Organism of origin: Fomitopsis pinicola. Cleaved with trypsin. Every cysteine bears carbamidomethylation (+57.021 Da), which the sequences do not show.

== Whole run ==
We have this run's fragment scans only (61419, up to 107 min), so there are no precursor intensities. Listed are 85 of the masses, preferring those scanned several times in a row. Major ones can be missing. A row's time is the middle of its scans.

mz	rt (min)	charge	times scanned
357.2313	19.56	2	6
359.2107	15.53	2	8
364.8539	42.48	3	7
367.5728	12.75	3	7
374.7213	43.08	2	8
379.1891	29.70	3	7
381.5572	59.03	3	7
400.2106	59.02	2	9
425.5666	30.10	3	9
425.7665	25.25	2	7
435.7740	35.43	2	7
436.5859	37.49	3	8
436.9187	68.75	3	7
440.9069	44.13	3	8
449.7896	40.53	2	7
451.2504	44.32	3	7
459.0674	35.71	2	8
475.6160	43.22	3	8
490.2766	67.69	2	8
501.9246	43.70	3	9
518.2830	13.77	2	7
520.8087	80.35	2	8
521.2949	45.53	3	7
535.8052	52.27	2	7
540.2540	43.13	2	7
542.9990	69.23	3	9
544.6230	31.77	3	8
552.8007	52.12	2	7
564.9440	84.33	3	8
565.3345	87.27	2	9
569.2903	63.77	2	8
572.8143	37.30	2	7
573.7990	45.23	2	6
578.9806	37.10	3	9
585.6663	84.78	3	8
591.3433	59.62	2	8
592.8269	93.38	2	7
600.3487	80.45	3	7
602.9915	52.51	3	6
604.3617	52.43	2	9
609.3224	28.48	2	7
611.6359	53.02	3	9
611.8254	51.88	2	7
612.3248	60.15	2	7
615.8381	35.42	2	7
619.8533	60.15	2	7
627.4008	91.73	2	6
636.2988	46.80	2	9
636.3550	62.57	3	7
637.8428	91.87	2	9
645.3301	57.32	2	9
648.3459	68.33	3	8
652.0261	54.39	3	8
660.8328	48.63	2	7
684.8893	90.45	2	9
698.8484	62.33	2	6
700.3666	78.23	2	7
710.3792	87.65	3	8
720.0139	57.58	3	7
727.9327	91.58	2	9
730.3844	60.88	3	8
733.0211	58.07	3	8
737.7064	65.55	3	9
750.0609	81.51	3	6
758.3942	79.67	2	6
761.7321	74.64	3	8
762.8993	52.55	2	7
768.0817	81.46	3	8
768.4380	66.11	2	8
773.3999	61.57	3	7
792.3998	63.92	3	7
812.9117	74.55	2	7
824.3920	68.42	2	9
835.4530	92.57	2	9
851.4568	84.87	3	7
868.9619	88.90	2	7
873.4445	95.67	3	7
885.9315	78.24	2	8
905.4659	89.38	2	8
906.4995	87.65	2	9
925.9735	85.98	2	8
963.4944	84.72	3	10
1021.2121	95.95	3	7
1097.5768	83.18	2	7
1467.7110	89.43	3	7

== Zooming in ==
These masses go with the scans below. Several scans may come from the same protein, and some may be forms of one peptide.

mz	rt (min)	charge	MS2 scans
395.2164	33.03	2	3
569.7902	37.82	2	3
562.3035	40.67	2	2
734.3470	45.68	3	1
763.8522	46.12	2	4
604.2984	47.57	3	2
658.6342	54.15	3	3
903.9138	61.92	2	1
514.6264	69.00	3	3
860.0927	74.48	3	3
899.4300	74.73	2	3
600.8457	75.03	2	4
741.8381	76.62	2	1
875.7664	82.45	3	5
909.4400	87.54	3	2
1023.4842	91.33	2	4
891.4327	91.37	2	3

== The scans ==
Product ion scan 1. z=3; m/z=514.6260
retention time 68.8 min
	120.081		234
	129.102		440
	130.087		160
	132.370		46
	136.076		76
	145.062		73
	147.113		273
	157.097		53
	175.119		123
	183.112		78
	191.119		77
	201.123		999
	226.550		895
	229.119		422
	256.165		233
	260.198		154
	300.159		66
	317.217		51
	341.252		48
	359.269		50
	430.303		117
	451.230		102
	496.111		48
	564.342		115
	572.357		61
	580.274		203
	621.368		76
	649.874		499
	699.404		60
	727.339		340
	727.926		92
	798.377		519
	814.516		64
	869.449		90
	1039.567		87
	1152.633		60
What each peak is: 649.874: y(12)++; 129.102: y(1)-H2O; 147.113: y(1); 130.087: y(1)-NH3; 260.198: y(2); 430.303: y(4); 564.342: y(10)++; 727.926: y(14)++; 621.368: y(11)++; 145.062: b(2); 814.516: y(7); 699.404: y(13)++; 317.217: y(3)
Candidate peptides:
1) SGVGNAELLRDLGIK - 99%
Another precursor seems to contribute: DLAFEFER [z=2] - 175.119: y(1); 229.119: b(2); 451.230: y(3); 580.274: y(4); 727.339: y(5); 798.377: y(6)

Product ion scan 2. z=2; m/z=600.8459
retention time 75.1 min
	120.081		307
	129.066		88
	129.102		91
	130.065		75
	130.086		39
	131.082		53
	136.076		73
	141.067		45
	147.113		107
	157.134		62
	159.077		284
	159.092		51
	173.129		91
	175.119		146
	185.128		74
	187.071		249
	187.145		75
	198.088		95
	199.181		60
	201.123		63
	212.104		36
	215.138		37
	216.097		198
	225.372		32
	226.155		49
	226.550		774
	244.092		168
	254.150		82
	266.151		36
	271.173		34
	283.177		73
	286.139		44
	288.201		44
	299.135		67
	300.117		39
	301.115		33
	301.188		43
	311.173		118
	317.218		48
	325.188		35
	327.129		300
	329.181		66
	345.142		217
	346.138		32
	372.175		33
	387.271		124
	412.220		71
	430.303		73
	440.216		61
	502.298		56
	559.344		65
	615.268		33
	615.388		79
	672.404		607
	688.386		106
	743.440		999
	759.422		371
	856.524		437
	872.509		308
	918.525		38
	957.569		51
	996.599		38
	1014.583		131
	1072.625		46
What each peak is: 759.422: y(7); 872.509: y(8); 216.097: b(3); 311.173: b(4)-H2O; 147.113: y(1); 688.386: y(6); 198.088: b(3)-H2O; 129.102: y(1)-H2O; 129.066: b(2); 430.303: y(4); 329.181: b(4); 559.344: y(5); 317.218: y(3); 1072.625: y(10); 301.188: a(4); 130.086: y(1)-NH3; 372.175: int. EEL
Candidate peptides:
1) GASLIAEELGLK - 99%
Another precursor seems to contribute: DAGTIAGLDVLR [z=2] - 175.119: y(1); 187.071: b(2); 244.092: b(3); 288.201: y(2); 345.142: b(4); 387.271: y(3); 502.298: y(4); 672.404: y(6); 743.440: y(7); 856.524: y(8); 957.569: y(9)

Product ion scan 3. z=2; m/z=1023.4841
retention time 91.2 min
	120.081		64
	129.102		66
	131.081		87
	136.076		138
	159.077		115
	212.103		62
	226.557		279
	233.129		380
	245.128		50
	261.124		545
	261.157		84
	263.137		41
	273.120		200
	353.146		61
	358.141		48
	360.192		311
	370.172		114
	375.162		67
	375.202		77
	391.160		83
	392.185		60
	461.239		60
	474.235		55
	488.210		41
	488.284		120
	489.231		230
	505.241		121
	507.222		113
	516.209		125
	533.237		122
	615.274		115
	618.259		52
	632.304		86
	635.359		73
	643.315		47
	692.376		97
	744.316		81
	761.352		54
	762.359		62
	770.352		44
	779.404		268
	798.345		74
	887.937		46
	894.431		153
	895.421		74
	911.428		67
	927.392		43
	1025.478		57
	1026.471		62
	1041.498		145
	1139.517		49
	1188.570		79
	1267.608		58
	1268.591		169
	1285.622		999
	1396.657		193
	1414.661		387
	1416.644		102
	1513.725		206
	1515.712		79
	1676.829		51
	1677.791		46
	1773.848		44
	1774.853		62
What each peak is: 1285.622: y(11); 261.124: int. PY; 1414.661: y(12); 233.129: int. PY-CO; 360.192: int. PYV; 779.404: y(7); 1513.725: y(13); 273.120: b(3); 1396.657: y(12)-H2O; 1268.591: y(11)-NH3; 894.431: y(8); 1041.498: y(9); 136.076: imm(Y); 516.209: b(5)-NH3; 533.237: b(5); 505.241: a(5); 488.284: y(4); 159.077: b(2); 615.274: b(6)-NH3; 370.172: b(4); 507.222: int. PFFD; 692.376: y(6); 131.081: a(2); 632.304: b(6); 261.157: y(2); 744.316: b(7)-NH3; 1188.570: y(10); 375.202: y(3); 635.359: y(5); 129.102: y(1)-H2O; 120.081: imm(F); 212.103: int. NP; 1774.853: y(15) M+1; 353.146: b(4)-NH3; 392.185: int. YVE; 1267.608: y(11)-H2O; 474.235: int. NPYV; 761.352: b(7); 245.128: a(3); 643.315: y(11)++; 1773.848: y(15); 263.137: int. YV
Candidate peptides:
1) SANPYVEPFFDSGFLNNK - 99%

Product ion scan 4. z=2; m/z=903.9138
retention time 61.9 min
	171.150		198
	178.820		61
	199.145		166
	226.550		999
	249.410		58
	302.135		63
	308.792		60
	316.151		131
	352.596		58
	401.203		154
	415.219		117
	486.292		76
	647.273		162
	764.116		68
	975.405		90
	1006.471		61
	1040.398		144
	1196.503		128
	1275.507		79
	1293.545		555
What each peak is: 1293.545: y(11); 171.150: a(2); 199.145: b(2); 647.273: y(11)++; 401.203: b(4); 1040.398: y(8); 316.151: int. SDL; 1196.503: y(10); 415.219: int. VSDL; 302.135: int. VSD
Candidate peptides:
1) VVSDLPGVGEEYQDHY - 90%

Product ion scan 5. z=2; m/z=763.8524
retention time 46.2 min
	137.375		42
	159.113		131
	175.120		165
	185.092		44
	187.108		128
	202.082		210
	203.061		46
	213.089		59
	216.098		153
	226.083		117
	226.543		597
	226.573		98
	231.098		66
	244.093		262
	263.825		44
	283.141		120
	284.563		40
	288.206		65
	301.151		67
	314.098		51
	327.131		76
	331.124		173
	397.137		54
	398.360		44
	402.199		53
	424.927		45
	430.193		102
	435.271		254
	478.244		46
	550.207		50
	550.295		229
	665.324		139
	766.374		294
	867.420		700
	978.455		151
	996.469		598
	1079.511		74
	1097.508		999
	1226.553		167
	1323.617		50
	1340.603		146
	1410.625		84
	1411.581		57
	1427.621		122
What each peak is: 1097.508: y(9); 867.420: y(7); 996.469: y(8); 766.374: y(6); 244.093: int. NE; 435.271: y(3); 550.295: y(4); 202.082: int. SN; 331.124: int. SNE; 1226.553: y(10); 175.120: y(1); 216.098: int. NE-CO; 978.455: y(8)-H2O; 1340.603: y(11); 665.324: y(5); 159.113: a(2); 187.108: b(2); 1427.621: y(12); 283.141: b(3)-H2O; 226.083: int. NE-H2O; 430.193: b(4); 1079.511: y(9)-H2O; 301.151: b(3); 231.098: int. ET; 288.206: y(2); 213.089: int. ET-H2O; 402.199: a(4)
Candidate peptides:
1) VSNETETTDDFLR - 99%

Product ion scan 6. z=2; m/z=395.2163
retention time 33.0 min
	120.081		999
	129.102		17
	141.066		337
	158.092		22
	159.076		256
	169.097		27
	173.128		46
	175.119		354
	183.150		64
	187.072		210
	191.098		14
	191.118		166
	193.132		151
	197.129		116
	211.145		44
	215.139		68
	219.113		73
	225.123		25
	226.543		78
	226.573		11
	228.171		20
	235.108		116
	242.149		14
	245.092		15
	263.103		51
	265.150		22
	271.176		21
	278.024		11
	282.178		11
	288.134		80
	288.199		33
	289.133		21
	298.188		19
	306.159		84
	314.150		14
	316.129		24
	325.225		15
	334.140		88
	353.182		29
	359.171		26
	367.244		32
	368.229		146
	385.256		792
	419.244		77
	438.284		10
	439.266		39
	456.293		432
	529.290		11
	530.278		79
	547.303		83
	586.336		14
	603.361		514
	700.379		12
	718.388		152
What each peak is: 120.081: imm(F); 385.256: y(3); 603.361: y(5); 456.293: y(4); 175.119: y(1); 159.076: a(2); 187.072: b(2); 191.118: int. FA-CO; 718.388: y(6); 368.229: y(3)-NH3; 235.108: int. DF-CO; 334.140: b(3); 219.113: int. FA; 183.150: int. PI-CO; 263.103: int. DF; 211.145: int. PI; 439.266: y(4)-NH3; 288.199: y(2); 367.244: y(3)-H2O; 169.097: int. AP; 316.129: b(3)-H2O; 158.092: y(1)-NH3; 271.176: y(2)-NH3; 586.336: y(5)-NH3; 700.379: y(6)-H2O; 438.284: y(4)-H2O
Candidate peptides:
1) ADFAPIR - 99%

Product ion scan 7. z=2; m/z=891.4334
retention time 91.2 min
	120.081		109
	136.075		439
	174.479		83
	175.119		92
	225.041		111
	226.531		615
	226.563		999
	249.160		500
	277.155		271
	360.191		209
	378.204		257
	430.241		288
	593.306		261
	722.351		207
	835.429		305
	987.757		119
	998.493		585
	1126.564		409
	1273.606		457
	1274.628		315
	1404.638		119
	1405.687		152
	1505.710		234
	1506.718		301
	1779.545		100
What each peak is: 998.493: y(8); 249.160: a(2); 1273.606: y(10); 136.075: imm(Y); 1126.564: y(9); 835.429: y(7); 1506.718: y(12) M+1; 430.241: y(4); 277.155: b(2); 593.306: y(5); 378.204: b(3); 1505.710: y(12); 360.191: b(3)-H2O; 722.351: y(6); 120.081: imm(F); 175.119: y(1)
Candidate peptides:
1) YITMFQYLEYPASR - 99%

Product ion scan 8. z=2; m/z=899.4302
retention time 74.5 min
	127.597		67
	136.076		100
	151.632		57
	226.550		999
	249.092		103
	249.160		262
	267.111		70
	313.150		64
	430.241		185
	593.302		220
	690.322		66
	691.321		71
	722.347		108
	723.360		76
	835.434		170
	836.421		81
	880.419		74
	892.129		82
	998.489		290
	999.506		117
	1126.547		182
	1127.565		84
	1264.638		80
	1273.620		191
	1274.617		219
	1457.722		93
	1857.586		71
Against scan 7, this peptide measures about 15.99 Da heavier. Shared peaks include scan 7's y(4), y(5), y(6), y(7), y(8), y(9) and y(10).
What each peak is: 998.489: y(8); 249.160: a(2); 593.302: y(5); 1274.617: y(10) M+1; 1273.620: y(10); 430.241: y(4); 1126.547: y(9); 835.434: y(7); 722.347: y(6); 249.092: int. TM[Oxidation]; 136.076: imm(Y)
Candidate peptides:
1) YITM[Oxidation]FQYLEYPASR - 99%

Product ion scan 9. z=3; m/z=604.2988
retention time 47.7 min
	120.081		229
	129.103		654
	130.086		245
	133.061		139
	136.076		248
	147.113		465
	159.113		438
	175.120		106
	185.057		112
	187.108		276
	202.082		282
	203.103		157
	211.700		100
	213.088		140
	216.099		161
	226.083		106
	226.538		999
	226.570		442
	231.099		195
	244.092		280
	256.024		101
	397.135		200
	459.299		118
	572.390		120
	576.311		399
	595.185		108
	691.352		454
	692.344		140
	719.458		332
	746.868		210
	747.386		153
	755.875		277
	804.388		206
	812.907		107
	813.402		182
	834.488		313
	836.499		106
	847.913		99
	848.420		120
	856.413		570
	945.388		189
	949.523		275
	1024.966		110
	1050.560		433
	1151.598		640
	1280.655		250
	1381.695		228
Compared with scan 5, the neutral mass is about 284.18 Da heavier. Shared peaks include scan 5's b(2). Moved by the same mass: scan 5's y(1) to 459.299 (y(4) here), y(2) to 572.390 (y(5) here), y(3) to 719.458 (y(6) here), y(4) to 834.488 (y(7) here), y(5) to 949.523 (y(8) here).
What each peak is: 129.103: y(1)-H2O; 1151.598: y(10); 856.413: y(15)++; 147.113: y(1); 691.352: y(12)++; 159.113: a(2); 1050.560: y(9); 576.311: y(10)++; 719.458: y(6); 834.488: y(7); 202.082: int. SN; 244.092: int. NE; 755.875: y(13)++; 187.108: b(2); 949.523: y(8); 1280.655: y(11); 130.086: y(1)-NH3; 120.081: imm(F); 1381.695: y(12); 746.868: y(13)-H2O++; 804.388: y(14)-NH3++; 231.099: int. ET; 813.402: y(14)++ M+1; 216.099: int. NE-CO; 203.103: int. TT; 213.088: int. ET-H2O; 848.420: y(15)-NH3++ M+1; 572.390: y(5); 459.299: y(4); 812.907: y(14)++; 226.083: int. NE-H2O; 847.913: y(15)-NH3++
Candidate peptides:
1) VSNETETTDDFLRGVK - 99%

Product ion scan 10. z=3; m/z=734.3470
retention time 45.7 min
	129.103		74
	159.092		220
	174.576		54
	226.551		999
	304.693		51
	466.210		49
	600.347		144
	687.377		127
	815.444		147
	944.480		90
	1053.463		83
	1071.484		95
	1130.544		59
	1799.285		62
What each peak is: 159.092: imm(W); 815.444: y(7); 600.347: y(5); 687.377: y(6); 1071.484: b(9); 944.480: y(8); 1053.463: b(9)-H2O; 1130.544: y(9); 466.210: b(4)
Candidate peptides:
1) EAQHELFSEWEQSPEKAR - 90%

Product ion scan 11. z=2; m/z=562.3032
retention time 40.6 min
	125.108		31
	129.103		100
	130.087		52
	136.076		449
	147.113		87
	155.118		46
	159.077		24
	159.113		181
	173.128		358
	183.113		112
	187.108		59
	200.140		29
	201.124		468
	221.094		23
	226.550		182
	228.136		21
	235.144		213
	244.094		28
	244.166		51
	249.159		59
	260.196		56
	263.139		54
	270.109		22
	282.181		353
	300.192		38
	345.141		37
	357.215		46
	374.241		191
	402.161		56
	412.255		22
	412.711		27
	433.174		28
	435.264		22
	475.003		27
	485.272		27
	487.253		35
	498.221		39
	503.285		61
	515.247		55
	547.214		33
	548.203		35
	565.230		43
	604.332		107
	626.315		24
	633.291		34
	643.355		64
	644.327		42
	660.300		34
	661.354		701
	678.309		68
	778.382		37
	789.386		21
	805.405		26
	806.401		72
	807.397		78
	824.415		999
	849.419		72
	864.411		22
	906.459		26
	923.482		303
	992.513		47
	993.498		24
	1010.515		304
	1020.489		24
What each peak is: 824.415: y(7); 661.354: y(6); 201.124: b(2); 136.076: imm(Y); 173.128: a(2); 282.181: b(3)-H2O; 1010.515: y(9); 923.482: y(8); 235.144: int. VY-CO; 374.241: y(3); 159.113: int. SV-CO; 183.113: b(2)-H2O; 604.332: y(5); 129.103: y(1)-H2O; 147.113: y(1); 807.397: y(7)-NH3; 806.401: y(7)-H2O; 503.285: y(4); 187.108: int. SV; 260.196: y(2); 402.161: int. GTEN; 263.139: int. VY; 130.087: y(1)-NH3; 992.513: y(9)-H2O; 357.215: y(3)-NH3; 644.327: y(6)-NH3; 300.192: b(3); 345.141: int. TEN; 200.140: int. NL-CO; 244.094: int. EN; 485.272: y(4)-H2O; 412.711: y(7)++; 906.459: y(8)-NH3; 993.498: y(9)-NH3; 159.077: int. GT; 221.094: int. YG; 864.411: b(8); 228.136: int. NL
Candidate peptides:
1) LSVYGTENLK - 99%

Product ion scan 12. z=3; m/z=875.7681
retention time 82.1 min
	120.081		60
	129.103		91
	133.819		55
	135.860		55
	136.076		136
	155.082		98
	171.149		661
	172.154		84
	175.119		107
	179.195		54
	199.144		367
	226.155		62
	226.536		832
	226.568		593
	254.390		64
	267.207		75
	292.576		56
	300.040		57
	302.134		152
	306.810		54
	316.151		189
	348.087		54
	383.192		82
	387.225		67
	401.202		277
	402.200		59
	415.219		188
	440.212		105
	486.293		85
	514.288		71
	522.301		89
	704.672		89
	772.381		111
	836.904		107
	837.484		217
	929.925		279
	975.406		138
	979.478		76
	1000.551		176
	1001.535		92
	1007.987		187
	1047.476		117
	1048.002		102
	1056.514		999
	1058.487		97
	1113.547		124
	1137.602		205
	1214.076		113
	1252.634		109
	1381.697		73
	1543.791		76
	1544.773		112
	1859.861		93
Relative to scan 4, this peptide measures about 818.47 Da heavier. Shared peaks include scan 4's b(2) and b(4). Shifted by that mass, divided by the ion's charge: that scan's y(11)++ to 1056.514 (y(18)++ here).
What each peak is: 1056.514: y(18)++; 171.149: a(2); 199.144: b(2); 929.925: y(15)++; 401.202: b(4); 837.484: y(7); 1137.602: y(9); 316.151: int. SDL; 415.219: int. VSDL; 1007.987: y(17)++; 1000.551: y(8); 302.134: int. VSD; 136.076: imm(Y); 1214.076: y(21)++; 772.381: y(12)++; 1252.634: y(10); 175.119: y(1); 836.904: y(13)++; 440.212: int. PGVGE; 1048.002: y(18)-NH3++; 155.082: int. PG; 522.301: y(4); 486.293: a(5); 172.154: a(2) M+1; 383.192: b(4)-H2O; 979.478: y(16)++; 514.288: b(5); 120.081: imm(F)
Candidate peptides:
1) VVSDLPGVGEEYQDHYTTLSLFR - 99%

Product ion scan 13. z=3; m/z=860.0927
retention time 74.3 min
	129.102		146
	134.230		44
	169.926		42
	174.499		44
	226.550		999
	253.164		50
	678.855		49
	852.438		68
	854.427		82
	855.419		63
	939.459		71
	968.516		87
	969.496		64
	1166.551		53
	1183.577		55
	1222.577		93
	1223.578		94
What each peak is: 1223.578: y(10) M+1; 1222.577: y(10); 968.516: b(8); 854.427: parent-NH3+++; 939.459: y(7); 855.419: b(7); 253.164: b(2)-NH3; 678.855: b(11)++
Candidate peptides:
1) IRPTEEELKEMGPEFNELFNR - 60%
2) other - 40%

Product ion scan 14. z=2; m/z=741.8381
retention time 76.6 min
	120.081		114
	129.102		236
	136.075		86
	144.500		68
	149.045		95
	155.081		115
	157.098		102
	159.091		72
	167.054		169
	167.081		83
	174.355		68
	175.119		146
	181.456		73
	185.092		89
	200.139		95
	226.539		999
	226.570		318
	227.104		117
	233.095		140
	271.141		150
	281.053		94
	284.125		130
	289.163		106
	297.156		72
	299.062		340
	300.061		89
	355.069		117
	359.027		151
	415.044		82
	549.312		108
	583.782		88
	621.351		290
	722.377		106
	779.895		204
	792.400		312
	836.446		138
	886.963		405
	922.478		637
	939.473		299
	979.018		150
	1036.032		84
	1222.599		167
What each peak is: 792.400: y(6); 939.473: y(7); 1222.599: y(10); 175.119: y(1); 233.095: a(2); 120.081: imm(F); 549.312: y(4); 289.163: y(2)
Candidate peptides:
1) EMGPEFNELFNR - 99%

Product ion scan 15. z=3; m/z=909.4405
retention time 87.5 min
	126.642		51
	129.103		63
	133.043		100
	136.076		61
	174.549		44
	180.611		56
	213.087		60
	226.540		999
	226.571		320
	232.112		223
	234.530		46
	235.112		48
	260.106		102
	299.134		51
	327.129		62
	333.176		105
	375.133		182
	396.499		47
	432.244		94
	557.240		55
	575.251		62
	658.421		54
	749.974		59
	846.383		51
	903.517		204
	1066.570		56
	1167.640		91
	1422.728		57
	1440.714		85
What each peak is: 232.112: a(2); 903.517: y(9); 375.133: b(3); 333.176: y(3); 260.106: b(2); 133.043: a(1); 432.244: y(4); 1167.640: y(11); 129.103: y(1)-H2O; 327.129: int. PDN; 575.251: b(5); 136.076: imm(Y); 213.087: int. PD; 1422.728: y(14)-NH3; 1066.570: y(10); 557.240: b(5)-H2O; 658.421: y(6)
Candidate peptides:
1) CVDLSICPDNLGTNTYSSALLVGEK - 90%

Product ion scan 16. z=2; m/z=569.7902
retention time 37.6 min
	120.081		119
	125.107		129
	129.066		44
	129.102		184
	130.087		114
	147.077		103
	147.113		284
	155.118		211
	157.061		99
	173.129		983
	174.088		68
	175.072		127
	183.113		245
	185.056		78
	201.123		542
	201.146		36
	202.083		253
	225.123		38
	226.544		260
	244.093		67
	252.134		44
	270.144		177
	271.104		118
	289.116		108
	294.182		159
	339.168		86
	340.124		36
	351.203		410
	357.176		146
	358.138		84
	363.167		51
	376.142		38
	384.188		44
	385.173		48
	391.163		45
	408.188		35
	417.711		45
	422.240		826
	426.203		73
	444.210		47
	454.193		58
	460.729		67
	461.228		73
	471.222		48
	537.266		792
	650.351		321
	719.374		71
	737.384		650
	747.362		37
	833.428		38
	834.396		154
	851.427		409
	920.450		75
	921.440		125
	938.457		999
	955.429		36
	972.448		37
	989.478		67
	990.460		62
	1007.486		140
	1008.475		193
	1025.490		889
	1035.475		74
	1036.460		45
What each peak is: 938.457: y(9); 173.129: a(2); 1025.490: y(10); 422.240: y(4); 537.266: y(5); 737.384: y(7); 201.123: b(2); 351.203: y(3); 851.427: y(8); 650.351: y(6); 147.113: y(1); 202.083: int. SN; 183.113: b(2)-H2O; 129.102: y(1)-H2O; 270.144: b(3)-H2O; 294.182: y(2); 834.396: y(8)-NH3; 357.176: int. IDAG; 1007.486: y(10)-H2O; 175.072: int. SS; 921.440: y(9)-NH3; 120.081: imm(F); 271.104: int. SSN-H2O; 130.087: y(1)-NH3; 289.116: int. SSN; 147.077: int. SS-CO; 157.061: int. SS-H2O; 920.450: y(9)-H2O; 461.228: y(9)-H2O++ M+1; 719.374: y(7)-H2O; 174.088: int. SN-CO; 460.729: y(9)-H2O++; 244.093: int. DAG; 385.173: b(4)-NH3; 471.222: b(5)-H2O; 391.163: int. DAGF; 129.066: int. AG; 384.188: b(4)-H2O
Candidate peptides:
1) LSSNSIDAGFK - 99%

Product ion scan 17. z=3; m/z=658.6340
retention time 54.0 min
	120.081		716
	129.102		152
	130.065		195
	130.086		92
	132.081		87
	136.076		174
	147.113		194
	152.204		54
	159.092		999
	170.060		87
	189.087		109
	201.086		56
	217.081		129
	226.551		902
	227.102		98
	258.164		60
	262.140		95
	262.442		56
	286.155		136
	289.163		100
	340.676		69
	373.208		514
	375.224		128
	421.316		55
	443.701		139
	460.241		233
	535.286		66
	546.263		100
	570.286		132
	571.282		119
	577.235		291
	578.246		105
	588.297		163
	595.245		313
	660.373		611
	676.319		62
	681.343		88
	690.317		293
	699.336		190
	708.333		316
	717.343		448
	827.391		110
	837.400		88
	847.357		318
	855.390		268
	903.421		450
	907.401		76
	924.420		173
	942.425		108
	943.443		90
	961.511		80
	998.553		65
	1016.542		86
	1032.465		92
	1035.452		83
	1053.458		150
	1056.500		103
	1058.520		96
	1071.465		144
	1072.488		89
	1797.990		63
Compared with scan 10, the neutral mass is about 227.14 Da lighter. The peaks in common include that scan's b(9). Moved by the same mass: that scan's y(5) to 373.208 (y(3) here), y(6) to 460.241 (y(4) here), y(7) to 588.297 (y(5) here), y(8) to 717.343 (y(6) here), y(9) to 903.421 (y(7) here).
What each peak is: 159.092: imm(W); 120.081: imm(F); 373.208: y(3); 903.421: y(7); 717.343: y(6); 708.333: b(6); 595.245: b(5); 690.317: y(11)++; 577.235: b(5)-H2O; 855.390: b(7); 460.241: y(4); 147.113: y(1); 699.336: y(6)-H2O; 924.420: b(8)-H2O; 588.297: y(5); 129.102: y(1)-H2O; 1053.458: b(9)-H2O; 1071.465: b(9); 443.701: y(7)-NH3++; 570.286: y(5)-H2O; 217.081: int. SE; 571.282: y(5)-NH3; 189.087: int. SE-CO; 942.425: b(8); 227.102: int. PE; 1032.465: y(8); 130.086: y(1)-NH3; 837.400: b(7)-H2O; 201.086: b(2)
Candidate peptides:
1) EAQHELFSEWEQSPEK - 99%

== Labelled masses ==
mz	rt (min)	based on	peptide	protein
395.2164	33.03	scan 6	ADFAPIR	Glucose-methanol-choline oxidoreductase N-terminal domain-containing protein (S8FNA5)
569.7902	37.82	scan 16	LSSNSIDAGFK	Glucose-methanol-choline oxidoreductase N-terminal domain-containing protein (S8FNA5)
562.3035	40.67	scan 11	LSVYGTENLK	Glucose-methanol-choline oxidoreductase N-terminal domain-containing protein (S8FNA5)
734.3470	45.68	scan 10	EAQHELFSEWEQSPEKAR	Glucose-methanol-choline oxidoreductase N-terminal domain-containing protein (S8FNA5)
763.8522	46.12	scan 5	VSNETETTDDFLR	Glucose-methanol-choline oxidoreductase N-terminal domain-containing protein (S8FNA5)
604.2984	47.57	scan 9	VSNETETTDDFLRGVK	Glucose-methanol-choline oxidoreductase N-terminal domain-containing protein (S8FNA5)
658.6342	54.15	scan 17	EAQHELFSEWEQSPEK	Glucose-methanol-choline oxidoreductase N-terminal domain-containing protein (S8FNA5)
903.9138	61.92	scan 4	VVSDLPGVGEEYQDHY	Glucose-methanol-choline oxidoreductase N-terminal domain-containing protein (S8FNA5)
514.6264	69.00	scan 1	SGVGNAELLRDLGIK	Glucose-methanol-choline oxidoreductase N-terminal domain-containing protein (S8FNA5)
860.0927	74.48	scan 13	IRPTEEELKEMGPEFNELFNR (uncertain)	Glucose-methanol-choline oxidoreductase N-terminal domain-containing protein (S8FNA5), if the peptide is right
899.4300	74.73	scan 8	YITM[Oxidation]FQYLEYPASR	Glucose-methanol-choline oxidoreductase N-terminal domain-containing protein (S8FNA5)
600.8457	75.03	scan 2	GASLIAEELGLK	Glucose-methanol-choline oxidoreductase N-terminal domain-containing protein (S8FNA5)
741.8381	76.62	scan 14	EMGPEFNELFNR	Glucose-methanol-choline oxidoreductase N-terminal domain-containing protein (S8FNA5)
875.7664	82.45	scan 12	VVSDLPGVGEEYQDHYTTLSLFR	Glucose-methanol-choline oxidoreductase N-terminal domain-containing protein (S8FNA5)
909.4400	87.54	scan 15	CVDLSICPDNLGTNTYSSALLVGEK	Glucose-methanol-choline oxidoreductase N-terminal domain-containing protein (S8FNA5)
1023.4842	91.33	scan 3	SANPYVEPFFDSGFLNNK	Glucose-methanol-choline oxidoreductase N-terminal domain-containing protein (S8FNA5)
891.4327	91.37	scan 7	YITMFQYLEYPASR	Glucose-methanol-choline oxidoreductase N-terminal domain-containing protein (S8FNA5)

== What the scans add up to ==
- Scans 1, 2, 3, 4, 5, 6, 7, 8, 9, 10, 11, 12, 14, 15, 16 and 17: 15 peptides of Glucose-methanol-choline oxidoreductase N-terminal domain-containing protein (FOMPIDRAFT_1030775, S8FNA5, Fomitopsis schrenkii). These scans cover residues 283-365, 375-386, 417-430, 437-461 and 580-626 of its 649 residues. Scan 13 may belong here too.